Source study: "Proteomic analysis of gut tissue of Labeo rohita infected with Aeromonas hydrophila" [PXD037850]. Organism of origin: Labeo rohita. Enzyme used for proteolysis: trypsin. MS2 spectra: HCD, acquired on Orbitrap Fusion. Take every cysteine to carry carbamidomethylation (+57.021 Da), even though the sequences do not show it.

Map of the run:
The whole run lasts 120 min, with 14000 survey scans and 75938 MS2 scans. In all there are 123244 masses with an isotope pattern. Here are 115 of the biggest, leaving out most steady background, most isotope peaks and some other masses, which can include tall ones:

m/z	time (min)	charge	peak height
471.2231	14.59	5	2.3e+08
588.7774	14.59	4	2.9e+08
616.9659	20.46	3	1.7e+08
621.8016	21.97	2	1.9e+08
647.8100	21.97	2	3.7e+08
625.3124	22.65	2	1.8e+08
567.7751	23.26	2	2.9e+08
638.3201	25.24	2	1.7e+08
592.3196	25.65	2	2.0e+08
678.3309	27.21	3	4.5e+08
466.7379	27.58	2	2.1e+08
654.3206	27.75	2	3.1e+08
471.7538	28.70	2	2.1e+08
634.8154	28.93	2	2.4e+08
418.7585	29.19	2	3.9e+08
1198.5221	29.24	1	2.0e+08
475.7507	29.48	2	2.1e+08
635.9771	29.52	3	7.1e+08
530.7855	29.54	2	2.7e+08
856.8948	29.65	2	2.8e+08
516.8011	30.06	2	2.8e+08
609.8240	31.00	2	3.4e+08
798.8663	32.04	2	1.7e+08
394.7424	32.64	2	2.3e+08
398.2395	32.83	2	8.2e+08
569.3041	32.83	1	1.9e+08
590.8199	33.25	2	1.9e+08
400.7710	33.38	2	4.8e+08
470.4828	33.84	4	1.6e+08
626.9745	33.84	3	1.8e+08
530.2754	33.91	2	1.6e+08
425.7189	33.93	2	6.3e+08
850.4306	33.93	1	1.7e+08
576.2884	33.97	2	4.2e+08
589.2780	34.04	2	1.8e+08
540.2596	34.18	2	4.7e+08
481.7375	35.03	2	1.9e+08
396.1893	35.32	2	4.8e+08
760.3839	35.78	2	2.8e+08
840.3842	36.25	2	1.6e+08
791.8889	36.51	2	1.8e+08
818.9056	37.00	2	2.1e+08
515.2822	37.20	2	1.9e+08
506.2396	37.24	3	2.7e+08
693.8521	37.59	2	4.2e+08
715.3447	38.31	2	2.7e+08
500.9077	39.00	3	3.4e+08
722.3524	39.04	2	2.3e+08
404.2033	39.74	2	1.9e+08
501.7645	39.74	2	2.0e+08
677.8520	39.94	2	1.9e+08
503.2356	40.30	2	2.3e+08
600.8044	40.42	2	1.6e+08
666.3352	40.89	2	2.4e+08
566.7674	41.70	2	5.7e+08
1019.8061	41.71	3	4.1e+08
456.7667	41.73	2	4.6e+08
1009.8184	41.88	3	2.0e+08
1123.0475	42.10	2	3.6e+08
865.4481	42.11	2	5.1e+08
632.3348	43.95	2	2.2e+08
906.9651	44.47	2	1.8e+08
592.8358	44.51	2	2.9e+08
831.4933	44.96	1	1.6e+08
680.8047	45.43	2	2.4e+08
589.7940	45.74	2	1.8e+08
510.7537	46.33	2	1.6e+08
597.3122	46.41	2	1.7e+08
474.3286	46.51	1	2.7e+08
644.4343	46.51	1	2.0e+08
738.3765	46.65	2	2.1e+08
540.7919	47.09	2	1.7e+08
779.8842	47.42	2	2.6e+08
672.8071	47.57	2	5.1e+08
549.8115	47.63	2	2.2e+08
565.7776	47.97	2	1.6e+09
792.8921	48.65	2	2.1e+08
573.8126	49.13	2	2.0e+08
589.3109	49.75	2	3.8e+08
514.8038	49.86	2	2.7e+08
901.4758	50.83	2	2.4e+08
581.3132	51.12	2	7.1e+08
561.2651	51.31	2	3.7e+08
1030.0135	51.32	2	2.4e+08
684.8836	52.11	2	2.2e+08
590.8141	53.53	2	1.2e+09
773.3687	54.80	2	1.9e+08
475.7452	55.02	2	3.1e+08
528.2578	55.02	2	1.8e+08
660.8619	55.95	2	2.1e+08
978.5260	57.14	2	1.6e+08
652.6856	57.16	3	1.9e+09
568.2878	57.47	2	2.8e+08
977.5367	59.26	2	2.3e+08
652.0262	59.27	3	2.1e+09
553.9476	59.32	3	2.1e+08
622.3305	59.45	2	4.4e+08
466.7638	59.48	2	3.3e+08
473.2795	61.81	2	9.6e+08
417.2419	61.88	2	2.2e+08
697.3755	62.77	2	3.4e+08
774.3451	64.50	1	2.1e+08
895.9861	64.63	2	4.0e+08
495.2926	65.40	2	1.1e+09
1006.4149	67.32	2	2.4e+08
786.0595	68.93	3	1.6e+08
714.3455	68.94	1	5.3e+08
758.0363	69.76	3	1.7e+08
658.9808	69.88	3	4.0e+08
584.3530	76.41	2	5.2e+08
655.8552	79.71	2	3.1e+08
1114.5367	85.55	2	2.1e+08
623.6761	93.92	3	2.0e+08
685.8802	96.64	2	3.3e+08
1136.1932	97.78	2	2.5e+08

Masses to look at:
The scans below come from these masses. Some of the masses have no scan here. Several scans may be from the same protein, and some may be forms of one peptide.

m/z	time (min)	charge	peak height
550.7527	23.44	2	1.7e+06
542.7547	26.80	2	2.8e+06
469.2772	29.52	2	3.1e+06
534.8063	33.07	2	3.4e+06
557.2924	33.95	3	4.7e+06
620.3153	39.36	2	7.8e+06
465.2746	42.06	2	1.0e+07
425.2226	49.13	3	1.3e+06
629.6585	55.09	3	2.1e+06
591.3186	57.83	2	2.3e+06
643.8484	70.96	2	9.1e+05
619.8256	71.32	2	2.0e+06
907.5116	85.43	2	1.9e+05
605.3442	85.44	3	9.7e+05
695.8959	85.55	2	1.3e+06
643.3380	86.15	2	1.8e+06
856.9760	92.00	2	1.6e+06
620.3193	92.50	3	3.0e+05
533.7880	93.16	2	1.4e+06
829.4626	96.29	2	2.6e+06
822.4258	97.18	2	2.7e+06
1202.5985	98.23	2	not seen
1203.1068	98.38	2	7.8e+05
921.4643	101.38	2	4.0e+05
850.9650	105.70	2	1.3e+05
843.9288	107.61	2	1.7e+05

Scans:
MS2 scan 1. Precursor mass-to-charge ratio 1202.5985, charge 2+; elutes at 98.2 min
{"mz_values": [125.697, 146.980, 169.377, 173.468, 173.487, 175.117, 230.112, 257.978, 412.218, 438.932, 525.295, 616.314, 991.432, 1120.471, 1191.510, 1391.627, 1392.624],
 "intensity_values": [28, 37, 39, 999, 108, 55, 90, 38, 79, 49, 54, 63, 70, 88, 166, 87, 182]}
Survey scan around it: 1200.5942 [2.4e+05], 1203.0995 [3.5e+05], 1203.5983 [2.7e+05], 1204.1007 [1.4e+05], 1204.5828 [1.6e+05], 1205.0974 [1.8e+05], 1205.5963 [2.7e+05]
Match: SAALSLLEDISIAETNCPWGTR
Match probability: 90%
Assigned peaks:
y1	175.12
y5	616.31
y8	991.43
y9	1120.47
y10	1191.51
y12	1391.63
b3	230.11
b5-H2O	412.22
b6-H2O	525.30

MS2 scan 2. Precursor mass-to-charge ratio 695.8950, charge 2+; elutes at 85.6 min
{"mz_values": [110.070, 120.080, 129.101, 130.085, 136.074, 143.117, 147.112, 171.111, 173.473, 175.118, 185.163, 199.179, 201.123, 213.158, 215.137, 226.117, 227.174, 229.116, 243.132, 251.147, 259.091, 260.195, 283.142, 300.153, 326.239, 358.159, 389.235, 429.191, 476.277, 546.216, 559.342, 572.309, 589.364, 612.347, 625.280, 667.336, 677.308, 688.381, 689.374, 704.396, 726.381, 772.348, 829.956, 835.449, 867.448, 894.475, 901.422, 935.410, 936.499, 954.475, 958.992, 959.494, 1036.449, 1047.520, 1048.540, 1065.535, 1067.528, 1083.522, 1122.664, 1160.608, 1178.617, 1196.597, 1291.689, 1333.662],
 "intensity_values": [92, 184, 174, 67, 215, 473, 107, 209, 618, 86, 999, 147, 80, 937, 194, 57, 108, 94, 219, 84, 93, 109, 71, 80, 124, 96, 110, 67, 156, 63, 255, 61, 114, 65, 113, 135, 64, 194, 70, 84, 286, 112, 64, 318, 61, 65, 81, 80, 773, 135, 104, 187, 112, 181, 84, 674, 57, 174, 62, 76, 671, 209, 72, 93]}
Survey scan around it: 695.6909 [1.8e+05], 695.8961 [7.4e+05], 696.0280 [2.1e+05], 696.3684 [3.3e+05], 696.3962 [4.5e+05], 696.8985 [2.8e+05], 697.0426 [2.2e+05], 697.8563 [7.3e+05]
Match: VLIETFEGLELK
Match probability: 99%
Assigned peaks:
y1	147.11
y2	260.20
y3	389.24
y5	559.34
y6	688.38
y7	835.45
y8	936.50
y9	1065.54
y10	1178.62
y11	1291.69
b2	213.16
b3	326.24
y1-H2O	129.10
y1-NH3	130.09
y9-H2O	1047.52
y10-H2O	1160.61
a2	185.16
int GL-CO	143.12
int GL	171.11
int LI-CO	199.18
int IE-CO	215.14
int LI	227.17
int IE	243.13
int EGL	300.15
int EGLE	429.19
immonium F	120.08

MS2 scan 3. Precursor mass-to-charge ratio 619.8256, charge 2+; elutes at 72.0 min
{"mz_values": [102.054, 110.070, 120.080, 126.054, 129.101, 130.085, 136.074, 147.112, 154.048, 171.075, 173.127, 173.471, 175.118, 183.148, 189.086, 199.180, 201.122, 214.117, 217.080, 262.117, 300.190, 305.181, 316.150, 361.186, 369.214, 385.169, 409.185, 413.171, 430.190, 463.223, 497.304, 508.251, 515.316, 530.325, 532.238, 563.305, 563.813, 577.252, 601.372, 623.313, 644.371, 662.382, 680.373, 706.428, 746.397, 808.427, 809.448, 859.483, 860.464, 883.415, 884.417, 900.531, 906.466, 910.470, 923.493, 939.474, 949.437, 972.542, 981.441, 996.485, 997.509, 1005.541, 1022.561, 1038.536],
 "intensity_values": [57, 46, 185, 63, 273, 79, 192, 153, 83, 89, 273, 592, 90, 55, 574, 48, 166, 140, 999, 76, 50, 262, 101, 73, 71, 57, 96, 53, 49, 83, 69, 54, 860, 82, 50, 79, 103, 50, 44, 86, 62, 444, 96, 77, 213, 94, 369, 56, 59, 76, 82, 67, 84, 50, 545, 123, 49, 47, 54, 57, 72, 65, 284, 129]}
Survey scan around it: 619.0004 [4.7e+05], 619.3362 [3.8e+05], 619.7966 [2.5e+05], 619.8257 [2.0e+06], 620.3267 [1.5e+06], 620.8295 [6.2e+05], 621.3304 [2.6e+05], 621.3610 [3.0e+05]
Match: SEVNFFPIGTK
Match probability: 99%
Assigned peaks:
y1	147.11
y3	305.18
y5	515.32
y6	662.38
y7	809.45
y8	923.49
y9	1022.56
b2	217.08
b3	316.15
b4	430.19
b5	577.25
y1-H2O	129.10
y1-NH3	130.09
y5-H2O	497.30
y6-H2O	644.37
y8-NH3	906.47
y9-NH3	1005.54
a2	189.09
int VN	214.12
int NF	262.12
int VNF	361.19
int PIGT	369.21
int NFF	409.19
int VNFF	508.25
immonium E	102.05
immonium F	120.08

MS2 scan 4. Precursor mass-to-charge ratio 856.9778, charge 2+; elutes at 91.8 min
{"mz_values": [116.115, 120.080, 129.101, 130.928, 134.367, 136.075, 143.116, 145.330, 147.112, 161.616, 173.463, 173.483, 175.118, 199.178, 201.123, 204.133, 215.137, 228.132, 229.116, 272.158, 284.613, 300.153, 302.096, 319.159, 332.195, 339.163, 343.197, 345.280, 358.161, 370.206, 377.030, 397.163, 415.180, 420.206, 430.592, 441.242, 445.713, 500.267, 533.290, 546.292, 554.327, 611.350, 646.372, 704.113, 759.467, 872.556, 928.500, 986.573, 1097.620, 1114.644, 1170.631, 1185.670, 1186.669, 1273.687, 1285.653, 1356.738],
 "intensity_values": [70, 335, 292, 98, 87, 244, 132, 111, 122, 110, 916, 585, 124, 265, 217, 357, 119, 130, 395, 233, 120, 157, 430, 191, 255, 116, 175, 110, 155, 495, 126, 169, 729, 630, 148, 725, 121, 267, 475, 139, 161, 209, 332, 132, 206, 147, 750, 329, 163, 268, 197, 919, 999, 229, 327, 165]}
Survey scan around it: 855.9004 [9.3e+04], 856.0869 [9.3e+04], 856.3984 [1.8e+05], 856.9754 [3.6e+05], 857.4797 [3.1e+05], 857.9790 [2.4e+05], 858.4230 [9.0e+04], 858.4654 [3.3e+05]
Match: IDEGIAQNLLLITDGK
Match probability: 99%
Assigned peaks:
y1	147.11
y2	204.13
y3	319.16
y4	420.21
y5	533.29
y6	646.37
y9	986.57
y10	1114.64
y11	1185.67
b2	229.12
b3	358.16
b4	415.18
y1-H2O	129.10
y10-NH3	1097.62
a2	201.12
int EGI	300.15
int DEG	302.10
int GIAQ	370.21
y11 13C	1186.67

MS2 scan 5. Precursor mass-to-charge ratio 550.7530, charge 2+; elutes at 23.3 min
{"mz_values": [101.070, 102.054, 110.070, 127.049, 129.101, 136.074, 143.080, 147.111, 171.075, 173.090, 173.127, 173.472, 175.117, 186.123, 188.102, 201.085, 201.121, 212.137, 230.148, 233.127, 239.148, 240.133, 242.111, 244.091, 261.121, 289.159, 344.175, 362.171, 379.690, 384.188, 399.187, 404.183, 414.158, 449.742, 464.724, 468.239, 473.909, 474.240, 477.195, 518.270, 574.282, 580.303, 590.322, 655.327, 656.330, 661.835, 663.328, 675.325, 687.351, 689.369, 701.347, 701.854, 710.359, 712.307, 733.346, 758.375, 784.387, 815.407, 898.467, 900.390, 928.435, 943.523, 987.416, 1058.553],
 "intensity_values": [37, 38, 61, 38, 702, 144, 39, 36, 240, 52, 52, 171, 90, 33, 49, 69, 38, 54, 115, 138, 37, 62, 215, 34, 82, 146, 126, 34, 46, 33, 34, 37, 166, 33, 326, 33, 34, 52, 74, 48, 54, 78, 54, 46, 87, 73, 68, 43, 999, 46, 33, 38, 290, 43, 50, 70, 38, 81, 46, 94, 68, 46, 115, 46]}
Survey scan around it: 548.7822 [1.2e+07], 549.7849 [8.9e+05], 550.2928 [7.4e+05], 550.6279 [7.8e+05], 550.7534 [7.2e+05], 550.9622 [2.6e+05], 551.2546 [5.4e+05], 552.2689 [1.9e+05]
Match: GDP(ox)GAP(ox)GIDNR
Match probability: 75%
Also possible: something unlisted (prob. 25%)
Assigned peaks:
y1	175.12
y2	289.16
y3	404.18
y5	574.28
y6	687.35
y6++	344.18
y7	758.38
y7++	379.69
y8	815.41
y9	928.44
y9++	464.72
b5	414.16
int P(ox)GA	242.11
int P(ox)GID	399.19

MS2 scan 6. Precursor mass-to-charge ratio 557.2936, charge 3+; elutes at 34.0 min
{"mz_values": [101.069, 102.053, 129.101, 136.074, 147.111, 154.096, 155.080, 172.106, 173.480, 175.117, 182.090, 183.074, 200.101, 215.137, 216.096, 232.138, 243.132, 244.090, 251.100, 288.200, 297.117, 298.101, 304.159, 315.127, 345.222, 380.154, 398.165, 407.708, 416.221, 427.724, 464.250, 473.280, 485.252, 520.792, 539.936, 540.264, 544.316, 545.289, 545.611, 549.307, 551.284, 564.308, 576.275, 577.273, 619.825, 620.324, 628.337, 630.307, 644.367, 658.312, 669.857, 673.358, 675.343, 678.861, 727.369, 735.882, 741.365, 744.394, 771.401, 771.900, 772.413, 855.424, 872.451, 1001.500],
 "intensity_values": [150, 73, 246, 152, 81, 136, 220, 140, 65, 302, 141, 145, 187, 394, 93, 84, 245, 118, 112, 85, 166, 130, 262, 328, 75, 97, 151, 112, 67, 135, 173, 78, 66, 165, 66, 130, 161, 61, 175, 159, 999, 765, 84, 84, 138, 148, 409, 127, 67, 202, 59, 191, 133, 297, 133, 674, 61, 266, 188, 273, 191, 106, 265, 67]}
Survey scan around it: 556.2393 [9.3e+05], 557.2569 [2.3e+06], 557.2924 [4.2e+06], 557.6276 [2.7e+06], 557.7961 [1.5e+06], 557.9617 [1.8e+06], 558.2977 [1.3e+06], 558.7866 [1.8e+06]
Match: QANTQSLLRPQEER
Match probability: 99%
Assigned peaks:
y1	175.12
y2	304.16
y5	658.31
y6++	407.71
y7++	464.25
y8++	520.79
y9++	564.31
y10++	628.34
y11++	678.86
y12++	735.88
y13++	771.40
b2	200.10
y10-NH3++	619.83
y11-H2O++	669.86
y12-NH3++	727.37
b2-H2O	182.09
b2-NH3	183.07
b3-NH3	297.12
b4-NH3	398.17
b12-NH3++	675.34
a1	101.07
a2	172.11
parent-H2O+++	551.28
int NT	216.10
immonium E	102.05
y10-NH3++ 13C	620.32
y13++ 13C	771.90

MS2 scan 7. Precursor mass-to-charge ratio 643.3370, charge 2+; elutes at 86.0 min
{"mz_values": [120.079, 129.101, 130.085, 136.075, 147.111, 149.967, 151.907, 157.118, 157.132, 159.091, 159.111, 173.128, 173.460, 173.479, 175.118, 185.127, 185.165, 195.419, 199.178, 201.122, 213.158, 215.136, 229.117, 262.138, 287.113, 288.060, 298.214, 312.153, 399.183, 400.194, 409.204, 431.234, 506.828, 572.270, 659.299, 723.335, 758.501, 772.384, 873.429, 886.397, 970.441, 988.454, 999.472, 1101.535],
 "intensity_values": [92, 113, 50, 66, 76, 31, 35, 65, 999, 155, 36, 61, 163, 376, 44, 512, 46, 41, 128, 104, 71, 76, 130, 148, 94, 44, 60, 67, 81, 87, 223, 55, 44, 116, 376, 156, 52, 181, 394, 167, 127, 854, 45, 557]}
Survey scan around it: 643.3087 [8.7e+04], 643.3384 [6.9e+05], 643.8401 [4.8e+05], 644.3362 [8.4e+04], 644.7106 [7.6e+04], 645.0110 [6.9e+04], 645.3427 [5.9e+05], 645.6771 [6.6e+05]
Match: ALIDTLSYFDK
Match probability: 99%
Assigned peaks:
y1	147.11
y2	262.14
y3	409.20
y4	572.27
y5	659.30
y6	772.38
y7	873.43
y8	988.45
y9	1101.54
b2	185.13
b3	298.21
y1-H2O	129.10
y1-NH3	130.09
y8-H2O	970.44
a2	157.13
int LS-CO	173.13
int LS	201.12
int TL	215.14
int ID	229.12
immonium F	120.08
immonium Y	136.08

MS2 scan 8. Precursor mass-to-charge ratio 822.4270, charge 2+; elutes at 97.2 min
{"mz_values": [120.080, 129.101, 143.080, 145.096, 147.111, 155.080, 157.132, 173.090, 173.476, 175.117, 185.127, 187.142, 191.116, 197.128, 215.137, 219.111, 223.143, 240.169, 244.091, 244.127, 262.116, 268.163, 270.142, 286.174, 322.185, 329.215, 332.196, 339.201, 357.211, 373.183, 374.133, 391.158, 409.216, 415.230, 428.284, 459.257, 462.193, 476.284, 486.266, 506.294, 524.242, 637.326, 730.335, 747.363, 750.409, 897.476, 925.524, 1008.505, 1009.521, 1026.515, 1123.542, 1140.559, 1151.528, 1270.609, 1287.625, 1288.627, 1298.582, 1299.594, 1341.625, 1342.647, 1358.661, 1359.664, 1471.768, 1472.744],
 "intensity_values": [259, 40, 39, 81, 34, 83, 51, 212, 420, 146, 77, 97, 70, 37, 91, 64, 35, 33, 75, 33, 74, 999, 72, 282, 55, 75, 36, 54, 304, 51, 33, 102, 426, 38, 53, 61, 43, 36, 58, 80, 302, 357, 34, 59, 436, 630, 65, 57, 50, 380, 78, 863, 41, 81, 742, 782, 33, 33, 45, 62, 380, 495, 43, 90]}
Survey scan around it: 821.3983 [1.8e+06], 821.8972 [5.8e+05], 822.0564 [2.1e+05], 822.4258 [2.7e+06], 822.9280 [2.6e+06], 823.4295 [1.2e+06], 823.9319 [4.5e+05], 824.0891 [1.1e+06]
Match: ATLAFNEFLLDSFR
Match probability: 99%
Assigned peaks:
y1	175.12
y2	322.19
y3	409.22
y4	524.24
y5	637.33
y6	750.41
y7	897.48
y8	1026.52
y9	1140.56
y10	1287.63
y11	1358.66
b2	173.09
b3	286.17
b4	357.21
b7	747.36
y8-H2O	1008.51
y9-NH3	1123.54
y10-NH3	1270.61
y11-NH3	1341.63
b2-H2O	155.08
b3-H2O	268.16
b4-H2O	339.20
b5-H2O	486.27
b7-NH3	730.34
a2	145.10
a4	329.22
int LA-CO	157.13
int LA	185.13
int TL-CO	187.14
int AF-CO	191.12
int TL-H2O	197.13
int TL	215.14
int AF	219.11
int NE	244.09
int FN	262.12
int LAF	332.20
int FNE	391.16
int AFNE	462.19
immonium F	120.08
y10 13C	1288.63
y11 13C	1359.66

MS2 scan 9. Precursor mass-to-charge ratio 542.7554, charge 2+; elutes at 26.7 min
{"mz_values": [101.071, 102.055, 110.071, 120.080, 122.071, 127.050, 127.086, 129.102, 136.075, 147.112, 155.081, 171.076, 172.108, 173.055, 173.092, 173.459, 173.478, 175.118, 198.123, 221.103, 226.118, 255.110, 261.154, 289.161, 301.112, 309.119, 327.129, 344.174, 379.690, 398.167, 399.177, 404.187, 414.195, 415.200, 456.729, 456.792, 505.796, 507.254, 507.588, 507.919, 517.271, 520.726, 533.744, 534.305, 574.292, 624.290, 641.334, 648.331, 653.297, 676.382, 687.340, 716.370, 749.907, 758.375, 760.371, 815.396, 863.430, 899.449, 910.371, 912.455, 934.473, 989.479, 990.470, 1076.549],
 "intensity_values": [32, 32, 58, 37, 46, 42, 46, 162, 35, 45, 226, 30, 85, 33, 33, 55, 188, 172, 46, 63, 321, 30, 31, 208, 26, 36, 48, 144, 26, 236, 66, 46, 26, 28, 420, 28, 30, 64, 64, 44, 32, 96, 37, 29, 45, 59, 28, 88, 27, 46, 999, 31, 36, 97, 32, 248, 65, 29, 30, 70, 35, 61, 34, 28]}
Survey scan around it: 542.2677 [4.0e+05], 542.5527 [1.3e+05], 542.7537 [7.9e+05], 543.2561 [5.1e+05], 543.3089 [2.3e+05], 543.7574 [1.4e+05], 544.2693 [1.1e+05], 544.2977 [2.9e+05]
Match: GDPGAP(ox)GIDNR
Match probability: 90%
Assigned peaks:
y1	175.12
y2	289.16
y3	404.19
y4	517.27
y5	574.29
y6	687.34
y6++	344.17
y7	758.38
y7++	379.69
y8	815.40
y9	912.46
y9++	456.73
b2	173.06
b4	327.13
b5	398.17
b4-H2O	309.12
parent-H2O++	533.74
int PG-CO	127.09
int PG	155.08
int P(ox)G	171.08
int PGA	226.12

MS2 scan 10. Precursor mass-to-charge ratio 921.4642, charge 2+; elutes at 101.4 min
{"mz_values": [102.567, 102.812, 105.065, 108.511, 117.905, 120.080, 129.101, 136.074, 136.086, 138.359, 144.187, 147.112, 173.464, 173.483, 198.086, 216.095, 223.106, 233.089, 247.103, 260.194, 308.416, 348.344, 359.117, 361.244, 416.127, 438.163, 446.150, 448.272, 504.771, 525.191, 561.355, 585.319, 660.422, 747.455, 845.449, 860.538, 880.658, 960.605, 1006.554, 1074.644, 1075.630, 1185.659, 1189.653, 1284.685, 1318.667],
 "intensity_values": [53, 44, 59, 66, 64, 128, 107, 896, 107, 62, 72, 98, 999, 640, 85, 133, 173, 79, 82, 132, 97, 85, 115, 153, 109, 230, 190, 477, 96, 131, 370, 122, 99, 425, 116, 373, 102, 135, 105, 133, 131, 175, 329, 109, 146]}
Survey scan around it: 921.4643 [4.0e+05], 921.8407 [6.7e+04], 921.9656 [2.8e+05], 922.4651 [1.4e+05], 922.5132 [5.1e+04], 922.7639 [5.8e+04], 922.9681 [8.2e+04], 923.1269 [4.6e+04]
Match: (pyro)-QYYSQDDVLSVISTLK
Match probability: 99%
Assigned peaks:
y1	147.11
y2	260.19
y3	361.24
y4	448.27
y5	561.36
y6	660.42
y7	747.46
y8	860.54
y10	1074.64
y11	1189.65
b3	438.16
b4	525.19
y1-H2O	129.10
a2	247.10
int SQ-H2O	198.09
int SQ	216.10
int QDD	359.12
int SQDD	446.15
immonium Y	136.07

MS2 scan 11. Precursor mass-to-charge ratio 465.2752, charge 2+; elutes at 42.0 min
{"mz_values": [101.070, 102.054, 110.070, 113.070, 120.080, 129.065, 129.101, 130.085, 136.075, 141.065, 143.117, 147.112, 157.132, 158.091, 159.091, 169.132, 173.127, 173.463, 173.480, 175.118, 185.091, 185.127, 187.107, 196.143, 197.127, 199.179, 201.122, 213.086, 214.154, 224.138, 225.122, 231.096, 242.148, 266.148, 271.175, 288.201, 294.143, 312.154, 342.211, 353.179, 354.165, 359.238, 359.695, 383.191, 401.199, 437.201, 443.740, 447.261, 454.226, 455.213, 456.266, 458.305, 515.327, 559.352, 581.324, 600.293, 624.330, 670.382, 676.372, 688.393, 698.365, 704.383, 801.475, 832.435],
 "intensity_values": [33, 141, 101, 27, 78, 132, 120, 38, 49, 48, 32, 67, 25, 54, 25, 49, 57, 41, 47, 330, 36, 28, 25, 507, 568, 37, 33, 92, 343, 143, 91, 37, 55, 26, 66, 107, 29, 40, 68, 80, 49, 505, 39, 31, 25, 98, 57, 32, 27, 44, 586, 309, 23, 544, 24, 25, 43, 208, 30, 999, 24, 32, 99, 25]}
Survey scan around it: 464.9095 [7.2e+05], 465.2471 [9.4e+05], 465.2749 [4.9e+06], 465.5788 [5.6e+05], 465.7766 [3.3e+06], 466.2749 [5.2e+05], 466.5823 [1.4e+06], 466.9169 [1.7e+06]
Match: QIETVALR
Match probability: 99%
Assigned peaks:
y1	175.12
y2	288.20
y3	359.24
y4	458.31
y5	559.35
y6	688.39
y7	801.48
b2	242.15
y1-NH3	158.09
y2-NH3	271.18
y3-NH3	342.21
y6-H2O	670.38
b2-H2O	224.14
b2-NH3	225.12
b3-H2O	353.18
b3-NH3	354.17
b4-H2O	454.23
b4-NH3	455.21
b6-H2O	624.33
a1	101.07
a2	214.15
parent-H2O++	456.27
int AL-CO	157.13
int TV-CO	173.13
int AL	185.13
int TV	201.12
int ET-H2O	213.09
int ET	231.10
int ETVA	401.20
immonium E	102.05

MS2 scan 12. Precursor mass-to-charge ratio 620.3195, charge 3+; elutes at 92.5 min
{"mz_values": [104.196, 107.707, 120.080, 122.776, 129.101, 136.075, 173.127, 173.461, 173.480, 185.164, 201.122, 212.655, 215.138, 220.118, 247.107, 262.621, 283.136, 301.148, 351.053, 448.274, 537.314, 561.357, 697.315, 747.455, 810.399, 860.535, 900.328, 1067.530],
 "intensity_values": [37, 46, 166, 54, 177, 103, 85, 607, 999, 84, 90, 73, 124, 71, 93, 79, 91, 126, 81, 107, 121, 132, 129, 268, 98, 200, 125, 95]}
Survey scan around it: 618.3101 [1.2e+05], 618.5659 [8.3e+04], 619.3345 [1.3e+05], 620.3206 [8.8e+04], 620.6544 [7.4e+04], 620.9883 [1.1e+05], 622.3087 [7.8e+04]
Relative to scan 10, this peptide measures about 17.02 Da heavier. Recurring here: scan 10's y4, y5, y7 and y8.
Match: QYYSQDDVLSVISTLK
Match probability: 90%
Assigned peaks:
y4	448.27
y5	561.36
y7	747.46
y8	860.54
b7	900.33
y1-H2O	129.10
immonium Y	136.08

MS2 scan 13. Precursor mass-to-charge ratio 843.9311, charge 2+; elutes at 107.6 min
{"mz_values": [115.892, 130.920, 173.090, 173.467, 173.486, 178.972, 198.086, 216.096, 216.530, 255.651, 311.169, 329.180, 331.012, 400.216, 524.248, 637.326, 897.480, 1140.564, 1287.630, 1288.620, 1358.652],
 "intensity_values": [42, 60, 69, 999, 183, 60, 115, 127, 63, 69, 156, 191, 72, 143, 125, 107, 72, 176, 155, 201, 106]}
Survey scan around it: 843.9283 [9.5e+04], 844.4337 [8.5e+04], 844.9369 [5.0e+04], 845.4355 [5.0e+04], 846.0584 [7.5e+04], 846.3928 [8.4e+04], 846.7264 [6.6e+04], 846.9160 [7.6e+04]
Compared with scan 8, the neutral mass is about 43.01 Da heavier. The peaks in common include scan 8's y4, y5, y7, y9, y10 and y11. Moved by the same mass: that scan's b2 to 216.10, b3 to 329.18, b4 to 400.22.
Match: (carb)-ATLAFNEFLLDSFR
Match probability: 85%
Also possible: something unlisted (prob. 15%)
Assigned peaks:
y4	524.25
y5	637.33
y7	897.48
y9	1140.56
y10	1287.63
y11	1358.65
b2	216.10
b3	329.18
b4	400.22
b2-H2O	198.09
b3-H2O	311.17

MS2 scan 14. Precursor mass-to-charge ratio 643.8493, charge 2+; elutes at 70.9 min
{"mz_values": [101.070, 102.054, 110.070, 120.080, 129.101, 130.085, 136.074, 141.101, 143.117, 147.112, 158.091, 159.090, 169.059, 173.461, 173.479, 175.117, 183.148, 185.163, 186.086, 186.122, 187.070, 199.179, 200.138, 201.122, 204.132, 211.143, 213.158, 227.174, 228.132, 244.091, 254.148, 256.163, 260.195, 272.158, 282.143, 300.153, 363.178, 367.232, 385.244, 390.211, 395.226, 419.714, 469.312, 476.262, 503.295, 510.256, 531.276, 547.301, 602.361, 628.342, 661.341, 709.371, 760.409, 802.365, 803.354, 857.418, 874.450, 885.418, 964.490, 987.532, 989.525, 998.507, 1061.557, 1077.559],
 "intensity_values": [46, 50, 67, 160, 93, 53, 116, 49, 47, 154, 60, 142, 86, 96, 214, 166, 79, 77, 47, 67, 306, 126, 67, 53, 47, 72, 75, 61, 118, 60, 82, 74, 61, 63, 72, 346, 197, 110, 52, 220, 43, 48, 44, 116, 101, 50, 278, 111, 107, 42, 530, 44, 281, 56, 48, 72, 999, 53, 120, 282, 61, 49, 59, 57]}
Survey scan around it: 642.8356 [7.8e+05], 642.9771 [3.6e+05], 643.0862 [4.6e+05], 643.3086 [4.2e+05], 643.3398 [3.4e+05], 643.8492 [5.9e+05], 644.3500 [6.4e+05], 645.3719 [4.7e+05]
Match: EGLINVNAIGMR
Match probability: 99%
Assigned peaks:
y1	175.12
y3	363.18
y4	476.26
y5	547.30
y6	661.34
y7	760.41
y8	874.45
y9	987.53
b2	187.07
b3	300.15
y1-NH3	158.09
y8-NH3	857.42
b2-H2O	169.06
b3-H2O	282.14
b4-H2O	395.23
b5-NH3	510.26
a1	102.05
a3	272.16
int NA	186.09
int LI-CO	199.18
int IN-CO	200.14
int LI	227.17
int IN	228.13

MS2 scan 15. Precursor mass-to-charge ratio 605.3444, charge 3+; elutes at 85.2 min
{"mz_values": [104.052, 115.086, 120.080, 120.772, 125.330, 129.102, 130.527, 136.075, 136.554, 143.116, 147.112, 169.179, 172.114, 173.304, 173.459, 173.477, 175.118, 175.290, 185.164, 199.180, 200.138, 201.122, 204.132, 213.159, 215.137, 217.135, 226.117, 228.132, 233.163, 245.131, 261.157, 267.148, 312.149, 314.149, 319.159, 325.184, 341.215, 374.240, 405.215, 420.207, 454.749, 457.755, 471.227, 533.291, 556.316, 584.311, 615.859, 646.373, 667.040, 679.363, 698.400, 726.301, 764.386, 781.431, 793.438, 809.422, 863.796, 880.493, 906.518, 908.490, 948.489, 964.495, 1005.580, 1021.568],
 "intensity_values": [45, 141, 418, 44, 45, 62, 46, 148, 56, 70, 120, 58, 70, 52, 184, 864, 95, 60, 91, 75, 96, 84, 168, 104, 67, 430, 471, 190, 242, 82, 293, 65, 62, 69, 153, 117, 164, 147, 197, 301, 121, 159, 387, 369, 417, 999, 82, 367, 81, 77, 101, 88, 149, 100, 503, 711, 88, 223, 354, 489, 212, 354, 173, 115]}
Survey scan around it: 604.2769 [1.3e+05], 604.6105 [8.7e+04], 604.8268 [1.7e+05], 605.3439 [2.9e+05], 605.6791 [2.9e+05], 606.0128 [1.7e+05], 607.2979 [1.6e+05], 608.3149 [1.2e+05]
Match: RAENIPQVLFLITDGK
Match probability: 99%
Assigned peaks:
y1	147.11
y2	204.13
y3	319.16
y4	420.21
y5	533.29
y5++	267.15
y6	646.37
y7	793.44
y8	906.52
y9	1005.58
y11++	615.86
b4	471.23
b5	584.31
b7	809.42
b7++	405.22
b8	908.49
b8++	454.75
b9	1021.57
y1-H2O	129.10
a5	556.32
a7	781.43
a8	880.49
int VL-CO	185.16
int NI-CO	200.14
int VL	213.16
int IT	215.14
int PQ	226.12
int NI	228.13
int LF-CO	233.16
int LF	261.16
int NIP	325.18
int QVL	341.22
int LFL	374.24
immonium F	120.08

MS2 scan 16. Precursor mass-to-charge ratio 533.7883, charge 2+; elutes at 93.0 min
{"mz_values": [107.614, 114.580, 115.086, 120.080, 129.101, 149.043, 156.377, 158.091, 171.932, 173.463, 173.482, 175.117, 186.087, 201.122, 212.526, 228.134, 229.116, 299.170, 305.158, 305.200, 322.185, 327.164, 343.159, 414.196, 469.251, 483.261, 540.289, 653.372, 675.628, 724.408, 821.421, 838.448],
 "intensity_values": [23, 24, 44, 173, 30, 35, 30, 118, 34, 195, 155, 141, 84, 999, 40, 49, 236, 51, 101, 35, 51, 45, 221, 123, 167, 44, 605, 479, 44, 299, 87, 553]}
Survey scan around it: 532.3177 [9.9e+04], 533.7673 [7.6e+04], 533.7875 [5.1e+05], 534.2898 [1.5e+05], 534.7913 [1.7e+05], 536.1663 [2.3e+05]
Match: DLNALAFFR
Match probability: 99%
Assigned peaks:
y1	175.12
y2	322.19
y3	469.25
y4	540.29
y5	653.37
y6	724.41
y7	838.45
b2	229.12
b3	343.16
b4	414.20
y1-NH3	158.09
y2-NH3	305.16
y7-NH3	821.42
a2	201.12
int NA	186.09
int LN	228.13
int LNA	299.17
immonium F	120.08

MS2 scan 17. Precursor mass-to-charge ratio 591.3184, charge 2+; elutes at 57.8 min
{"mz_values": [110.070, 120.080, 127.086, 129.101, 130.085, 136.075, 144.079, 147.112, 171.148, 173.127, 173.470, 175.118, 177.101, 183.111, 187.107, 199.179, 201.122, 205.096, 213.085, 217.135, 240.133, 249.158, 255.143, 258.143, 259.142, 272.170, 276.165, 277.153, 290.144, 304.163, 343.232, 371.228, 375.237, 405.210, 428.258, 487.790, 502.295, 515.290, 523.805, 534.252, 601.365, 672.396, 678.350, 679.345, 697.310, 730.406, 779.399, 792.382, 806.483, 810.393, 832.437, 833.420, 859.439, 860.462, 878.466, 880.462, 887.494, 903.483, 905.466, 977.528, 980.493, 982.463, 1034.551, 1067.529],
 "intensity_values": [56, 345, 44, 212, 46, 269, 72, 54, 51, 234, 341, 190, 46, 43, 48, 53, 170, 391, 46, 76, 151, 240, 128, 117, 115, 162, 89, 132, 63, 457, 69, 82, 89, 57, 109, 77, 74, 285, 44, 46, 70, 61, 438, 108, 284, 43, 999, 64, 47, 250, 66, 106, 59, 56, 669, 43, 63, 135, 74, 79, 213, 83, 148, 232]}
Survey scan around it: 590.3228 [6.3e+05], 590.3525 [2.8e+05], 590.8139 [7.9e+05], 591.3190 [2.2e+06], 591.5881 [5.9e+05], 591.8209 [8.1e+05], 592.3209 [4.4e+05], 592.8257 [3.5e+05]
Match: FGVVTYSGVPR
Match probability: 99%
Assigned peaks:
y1	175.12
y2	272.17
y4	428.26
y5	515.29
y6	678.35
y7	779.40
y8	878.47
y9	977.53
y10	1034.55
b2	205.10
b3	304.16
y2-NH3	255.14
y8-H2O	860.46
a2	177.10
immonium F	120.08
immonium Y	136.08
Probable co-eluting peptide: ISGLIYEETR (2+), giving b2 201.12, b3 258.14, y2 276.17, b4 371.23, y5 697.31, y6 810.39, y8 980.49, y9 1067.53

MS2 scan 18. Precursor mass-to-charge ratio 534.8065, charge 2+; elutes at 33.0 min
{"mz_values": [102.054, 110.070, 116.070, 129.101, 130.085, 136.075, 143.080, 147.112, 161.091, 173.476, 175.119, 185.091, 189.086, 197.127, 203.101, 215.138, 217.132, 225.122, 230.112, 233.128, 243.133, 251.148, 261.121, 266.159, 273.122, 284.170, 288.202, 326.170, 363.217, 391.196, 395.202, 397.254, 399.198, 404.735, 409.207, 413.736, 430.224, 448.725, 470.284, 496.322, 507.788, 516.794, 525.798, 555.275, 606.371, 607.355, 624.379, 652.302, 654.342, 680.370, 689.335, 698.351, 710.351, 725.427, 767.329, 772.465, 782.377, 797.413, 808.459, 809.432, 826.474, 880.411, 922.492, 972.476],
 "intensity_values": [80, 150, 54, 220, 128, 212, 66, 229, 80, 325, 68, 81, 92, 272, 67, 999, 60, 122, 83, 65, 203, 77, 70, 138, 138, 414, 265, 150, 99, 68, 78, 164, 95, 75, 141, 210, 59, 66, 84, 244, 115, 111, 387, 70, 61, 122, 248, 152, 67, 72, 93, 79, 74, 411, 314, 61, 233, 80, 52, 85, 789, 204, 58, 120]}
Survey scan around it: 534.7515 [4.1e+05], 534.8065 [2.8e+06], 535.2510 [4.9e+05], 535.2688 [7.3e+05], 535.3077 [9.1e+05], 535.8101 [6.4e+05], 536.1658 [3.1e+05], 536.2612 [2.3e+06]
Match: ELTTQVLHK
Match probability: 99%
Assigned peaks:
y1	147.11
y2	284.17
y3	397.25
y4	496.32
y5	624.38
y6	725.43
y6++	363.22
y7	826.47
y7++	413.74
y8++	470.28
b2	243.13
b8	922.49
y1-H2O	129.10
y1-NH3	130.09
y2-H2O	266.16
y5-NH3	607.36
y7-H2O	808.46
y7-H2O++	404.74
b2-H2O	225.12
b3-H2O	326.17
b5-H2O	555.28
b6-H2O	654.34
a1	102.05
a2	215.14
parent-H2O++	525.80
int TT-H2O	185.09
int TT	203.10
int TQ	230.11
int LH	251.15
int TTQV	430.22
immonium H	110.07

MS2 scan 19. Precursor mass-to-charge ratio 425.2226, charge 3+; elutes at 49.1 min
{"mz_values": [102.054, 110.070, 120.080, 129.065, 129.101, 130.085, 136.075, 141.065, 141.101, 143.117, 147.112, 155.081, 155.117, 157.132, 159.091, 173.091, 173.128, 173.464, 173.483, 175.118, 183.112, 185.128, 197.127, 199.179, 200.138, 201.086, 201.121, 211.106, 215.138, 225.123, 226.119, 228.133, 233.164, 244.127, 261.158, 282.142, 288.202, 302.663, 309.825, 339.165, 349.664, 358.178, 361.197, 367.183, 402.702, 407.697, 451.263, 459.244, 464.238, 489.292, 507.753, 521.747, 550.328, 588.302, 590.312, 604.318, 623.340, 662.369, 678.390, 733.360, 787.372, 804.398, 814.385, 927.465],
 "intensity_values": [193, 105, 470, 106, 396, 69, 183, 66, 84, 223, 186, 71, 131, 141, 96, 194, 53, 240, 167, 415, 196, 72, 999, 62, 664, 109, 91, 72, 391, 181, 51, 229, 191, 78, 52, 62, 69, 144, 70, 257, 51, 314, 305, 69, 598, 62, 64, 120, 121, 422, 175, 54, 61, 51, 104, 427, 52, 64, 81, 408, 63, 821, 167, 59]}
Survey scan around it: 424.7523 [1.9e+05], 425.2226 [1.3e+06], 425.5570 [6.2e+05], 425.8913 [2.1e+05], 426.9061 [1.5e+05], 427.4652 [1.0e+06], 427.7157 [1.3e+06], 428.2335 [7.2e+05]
Match: ELNIAEDKWR
Match probability: 99%
Assigned peaks:
y1	175.12
y2	361.20
y3	489.29
y4	604.32
y4++	302.66
y5	733.36
y5++	367.18
y6	804.40
y6++	402.70
y7++	459.24
y5-H2O++	358.18
y6-NH3	787.37
y8-NH3++	507.75
b2-H2O	225.12
b3-H2O	339.17
a1	102.05
a2	215.14
int IA-CO	157.13
int AE-CO	173.09
int IA	185.13
int LN-CO	200.14
int AE	201.09
int LN	228.13
int DK	244.13
immonium W	159.09

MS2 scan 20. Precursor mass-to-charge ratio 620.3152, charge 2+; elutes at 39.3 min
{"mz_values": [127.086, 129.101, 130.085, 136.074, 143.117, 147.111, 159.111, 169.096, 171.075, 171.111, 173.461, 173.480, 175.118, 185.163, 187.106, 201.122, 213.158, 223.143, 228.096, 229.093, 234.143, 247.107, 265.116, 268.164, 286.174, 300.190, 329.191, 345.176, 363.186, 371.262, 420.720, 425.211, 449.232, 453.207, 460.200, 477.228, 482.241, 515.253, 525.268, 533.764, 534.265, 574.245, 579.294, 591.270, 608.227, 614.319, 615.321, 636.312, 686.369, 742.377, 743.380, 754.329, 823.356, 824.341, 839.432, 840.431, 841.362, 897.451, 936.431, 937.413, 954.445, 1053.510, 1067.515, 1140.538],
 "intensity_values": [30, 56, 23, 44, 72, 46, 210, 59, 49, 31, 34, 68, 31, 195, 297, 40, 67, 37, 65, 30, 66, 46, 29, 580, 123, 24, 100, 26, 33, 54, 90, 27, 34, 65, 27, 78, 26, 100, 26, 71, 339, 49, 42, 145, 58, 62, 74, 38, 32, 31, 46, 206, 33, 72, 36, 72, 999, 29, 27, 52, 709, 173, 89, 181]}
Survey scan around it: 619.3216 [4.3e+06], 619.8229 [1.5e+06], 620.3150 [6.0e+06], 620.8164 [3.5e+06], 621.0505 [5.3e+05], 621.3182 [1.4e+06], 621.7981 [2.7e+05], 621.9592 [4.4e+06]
Match: VSVISYNNESK
Match probability: 99%
Assigned peaks:
y1	147.11
y2	234.14
y3	363.19
y4	477.23
y5	591.27
y6	754.33
y7	841.36
y8	954.45
y9	1053.51
y10	1140.54
b2	187.11
b3	286.17
y1-H2O	129.10
y1-NH3	130.09
y3-H2O	345.18
y4-NH3	460.20
y5-NH3	574.25
y7-H2O	823.36
y7-NH3	824.34
y8-H2O	936.43
y8-NH3	937.41
b2-H2O	169.10
b3-H2O	268.16
a2	159.11
int VI-CO	185.16
int IS	201.12
int VI	213.16
int NN	229.09
int SVI	300.19
immonium Y	136.07

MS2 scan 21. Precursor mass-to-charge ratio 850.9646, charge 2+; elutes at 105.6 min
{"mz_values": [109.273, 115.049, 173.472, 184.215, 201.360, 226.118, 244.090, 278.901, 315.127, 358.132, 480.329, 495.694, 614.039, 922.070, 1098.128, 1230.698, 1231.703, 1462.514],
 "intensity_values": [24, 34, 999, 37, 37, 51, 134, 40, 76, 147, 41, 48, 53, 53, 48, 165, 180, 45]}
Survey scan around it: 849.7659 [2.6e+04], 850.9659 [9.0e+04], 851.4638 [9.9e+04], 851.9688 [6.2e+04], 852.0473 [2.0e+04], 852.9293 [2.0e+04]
Match: (carb)-AENIPQVLFLITDGK
Match probability: 35%
Also possible: something unlisted (prob. 65%)
Assigned peaks:
y11	1230.70
b1	115.05
b2	244.09
b3	358.13
y11 13C	1231.70

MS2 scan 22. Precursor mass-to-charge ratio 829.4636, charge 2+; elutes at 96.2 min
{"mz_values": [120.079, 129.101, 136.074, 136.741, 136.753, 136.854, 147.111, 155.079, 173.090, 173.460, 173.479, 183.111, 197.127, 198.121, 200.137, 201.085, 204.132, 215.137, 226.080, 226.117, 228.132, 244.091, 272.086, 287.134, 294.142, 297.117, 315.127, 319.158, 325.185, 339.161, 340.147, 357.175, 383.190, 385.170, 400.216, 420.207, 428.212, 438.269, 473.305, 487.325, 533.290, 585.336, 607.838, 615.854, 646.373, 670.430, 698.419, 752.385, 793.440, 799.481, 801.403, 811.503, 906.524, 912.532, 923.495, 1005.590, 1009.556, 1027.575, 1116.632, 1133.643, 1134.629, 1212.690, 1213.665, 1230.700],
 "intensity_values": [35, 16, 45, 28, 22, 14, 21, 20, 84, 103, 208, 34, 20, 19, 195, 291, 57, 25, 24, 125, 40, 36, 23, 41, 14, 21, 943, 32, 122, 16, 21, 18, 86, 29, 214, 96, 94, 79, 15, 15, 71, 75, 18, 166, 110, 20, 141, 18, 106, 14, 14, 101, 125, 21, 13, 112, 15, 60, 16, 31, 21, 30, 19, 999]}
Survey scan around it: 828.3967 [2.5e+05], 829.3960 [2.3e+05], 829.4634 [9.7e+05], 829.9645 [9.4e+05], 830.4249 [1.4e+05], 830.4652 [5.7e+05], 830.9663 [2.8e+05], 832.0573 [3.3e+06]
Compared with scan 15, this peptide measures about 156.10 Da lighter. The peaks in common include that scan's y3, y4, y5, y6, y7, y8, y9 and y11++. Shifted by that mass: scan 15's b4 to 315.13 (b3 here), b5 to 428.21 (b4 here), b8 to 752.39 (b7 here).
Match: AENIPQVLFLITDGK
Match probability: 99%
Assigned peaks:
y1	147.11
y2	204.13
y3	319.16
y4	420.21
y5	533.29
y6	646.37
y7	793.44
y8	906.52
y9	1005.59
y10	1133.64
y11	1230.70
y11++	615.85
b2	201.09
b3	315.13
b4	428.21
b7	752.39
y1-H2O	129.10
y10-NH3	1116.63
y11-H2O	1212.69
y11-NH3	1213.67
b3-H2O	297.12
a2	173.09
a3	287.13
a4	400.22
int IT-H2O	197.13
int PQ-CO	198.12
int NI-CO	200.14
int IT	215.14
int EN-H2O	226.08
int PQ	226.12
int NI	228.13
int EN	244.09
int NIP	325.19
int ENI-H2O	339.16
int ENI	357.18
int IPQV	438.27
int LFLI	487.33
int PQVLF	585.34
int PQVLFL	698.42
immonium F	120.08

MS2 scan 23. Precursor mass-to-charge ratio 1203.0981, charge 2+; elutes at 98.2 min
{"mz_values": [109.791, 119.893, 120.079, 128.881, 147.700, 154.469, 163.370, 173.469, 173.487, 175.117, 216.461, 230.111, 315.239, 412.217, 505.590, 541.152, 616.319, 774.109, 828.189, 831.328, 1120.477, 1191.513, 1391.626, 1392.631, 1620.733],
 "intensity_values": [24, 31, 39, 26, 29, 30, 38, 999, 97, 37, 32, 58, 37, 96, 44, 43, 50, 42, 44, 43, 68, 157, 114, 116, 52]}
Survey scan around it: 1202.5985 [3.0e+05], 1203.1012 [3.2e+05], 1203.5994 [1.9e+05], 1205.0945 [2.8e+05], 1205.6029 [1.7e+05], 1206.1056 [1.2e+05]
Match: SAALSLLEDISIAETNCPWGTR picked at isotope +1
Match probability: 90%
Assigned peaks:
y1	175.12
y5	616.32
y9	1120.48
y10	1191.51
y12	1391.63
b3	230.11
b5-H2O	412.22
y12 13C	1392.63

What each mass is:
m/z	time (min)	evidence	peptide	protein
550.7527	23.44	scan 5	GDP(ox)GAP(ox)GIDNR (uncertain)	Collagen alpha-6(VI) chain-like protein (A0A498LQS3), if the peptide is right
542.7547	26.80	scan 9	GDPGAP(ox)GIDNR	Collagen alpha-6(VI) chain-like protein (A0A498LQS3)
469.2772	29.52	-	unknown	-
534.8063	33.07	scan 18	ELTTQVLHK	Collagen alpha-6(VI) chain-like protein (A0A498LQS3)
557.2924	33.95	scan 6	QANTQSLLRPQEER	Collagen alpha-6(VI) chain-like protein (A0A498LQS3)
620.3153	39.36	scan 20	VSVISYNNESK	Collagen alpha-6(VI) chain-like protein (A0A498LQS3)
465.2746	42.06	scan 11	QIETVALR	Collagen alpha-6(VI) chain-like protein (A0A498LQS3)
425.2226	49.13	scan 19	ELNIAEDKWR	Collagen alpha-6(VI) chain-like protein (A0A498LQS3)
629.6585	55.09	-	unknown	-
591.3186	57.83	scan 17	FGVVTYSGVPR	Collagen alpha-6(VI) chain-like protein (A0A498LQS3)
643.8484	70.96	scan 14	EGLINVNAIGMR	Collagen alpha-6(VI) chain-like protein (A0A498LQS3)
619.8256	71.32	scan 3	SEVNFFPIGTK	Collagen alpha-6(VI) chain-like protein (A0A498LQS3)
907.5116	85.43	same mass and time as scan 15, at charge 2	RAENIPQVLFLITDGK	Collagen alpha-6(VI) chain-like protein (A0A498LQS3)
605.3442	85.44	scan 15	RAENIPQVLFLITDGK	Collagen alpha-6(VI) chain-like protein (A0A498LQS3)
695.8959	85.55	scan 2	VLIETFEGLELK	Collagen alpha-6(VI) chain-like protein (A0A498LQS3)
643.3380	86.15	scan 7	ALIDTLSYFDK	Collagen alpha-6(VI) chain-like protein (A0A498LQS3)
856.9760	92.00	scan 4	IDEGIAQNLLLITDGK	Collagen alpha-6(VI) chain-like protein (A0A498LQS3)
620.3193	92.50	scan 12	QYYSQDDVLSVISTLK	Collagen alpha-6(VI) chain-like protein (A0A498LQS3)
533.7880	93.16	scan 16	DLNALAFFR	Collagen alpha-6(VI) chain-like protein (A0A498LQS3)
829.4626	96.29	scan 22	AENIPQVLFLITDGK	Collagen alpha-6(VI) chain-like protein (A0A498LQS3)
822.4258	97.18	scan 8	ATLAFNEFLLDSFR	Collagen alpha-6(VI) chain-like protein (A0A498LQS3)
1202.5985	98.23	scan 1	SAALSLLEDISIAETNCPWGTR	Collagen alpha-6(VI) chain-like protein (A0A498LQS3)
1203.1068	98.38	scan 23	SAALSLLEDISIAETNCPWGTR picked at isotope +1	Collagen alpha-6(VI) chain-like protein (A0A498LQS3)
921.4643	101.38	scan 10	(pyro)-QYYSQDDVLSVISTLK	Collagen alpha-6(VI) chain-like protein (A0A498LQS3)
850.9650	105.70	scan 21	(carb)-AENIPQVLFLITDGK (only a guess)	Collagen alpha-6(VI) chain-like protein (A0A498LQS3), if the peptide is right
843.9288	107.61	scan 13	(carb)-ATLAFNEFLLDSFR	Collagen alpha-6(VI) chain-like protein (A0A498LQS3)

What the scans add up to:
- Scans 1, 2, 3, 4, 6, 7, 8, 9, 10, 11, 12, 13, 14, 15, 16, 17, 18, 19, 20, 22 and 23: 18 peptides of Collagen alpha-6(VI) chain-like protein (ROHU_035255, A0A498LQS3). These scans cover residues 1106-1117, 1145-1153, 1205-1215, 1222-1237, 1248-1258, 1264-1279, 1296-1306, 1386-1395, 1455-1470, 1476-1484, 1516-1527, 1563-1576, 1639-1652, 1734-1741, 1842-1852 and 2044-2076 of its 2637 residues. Scans 5 and 21 may belong here too.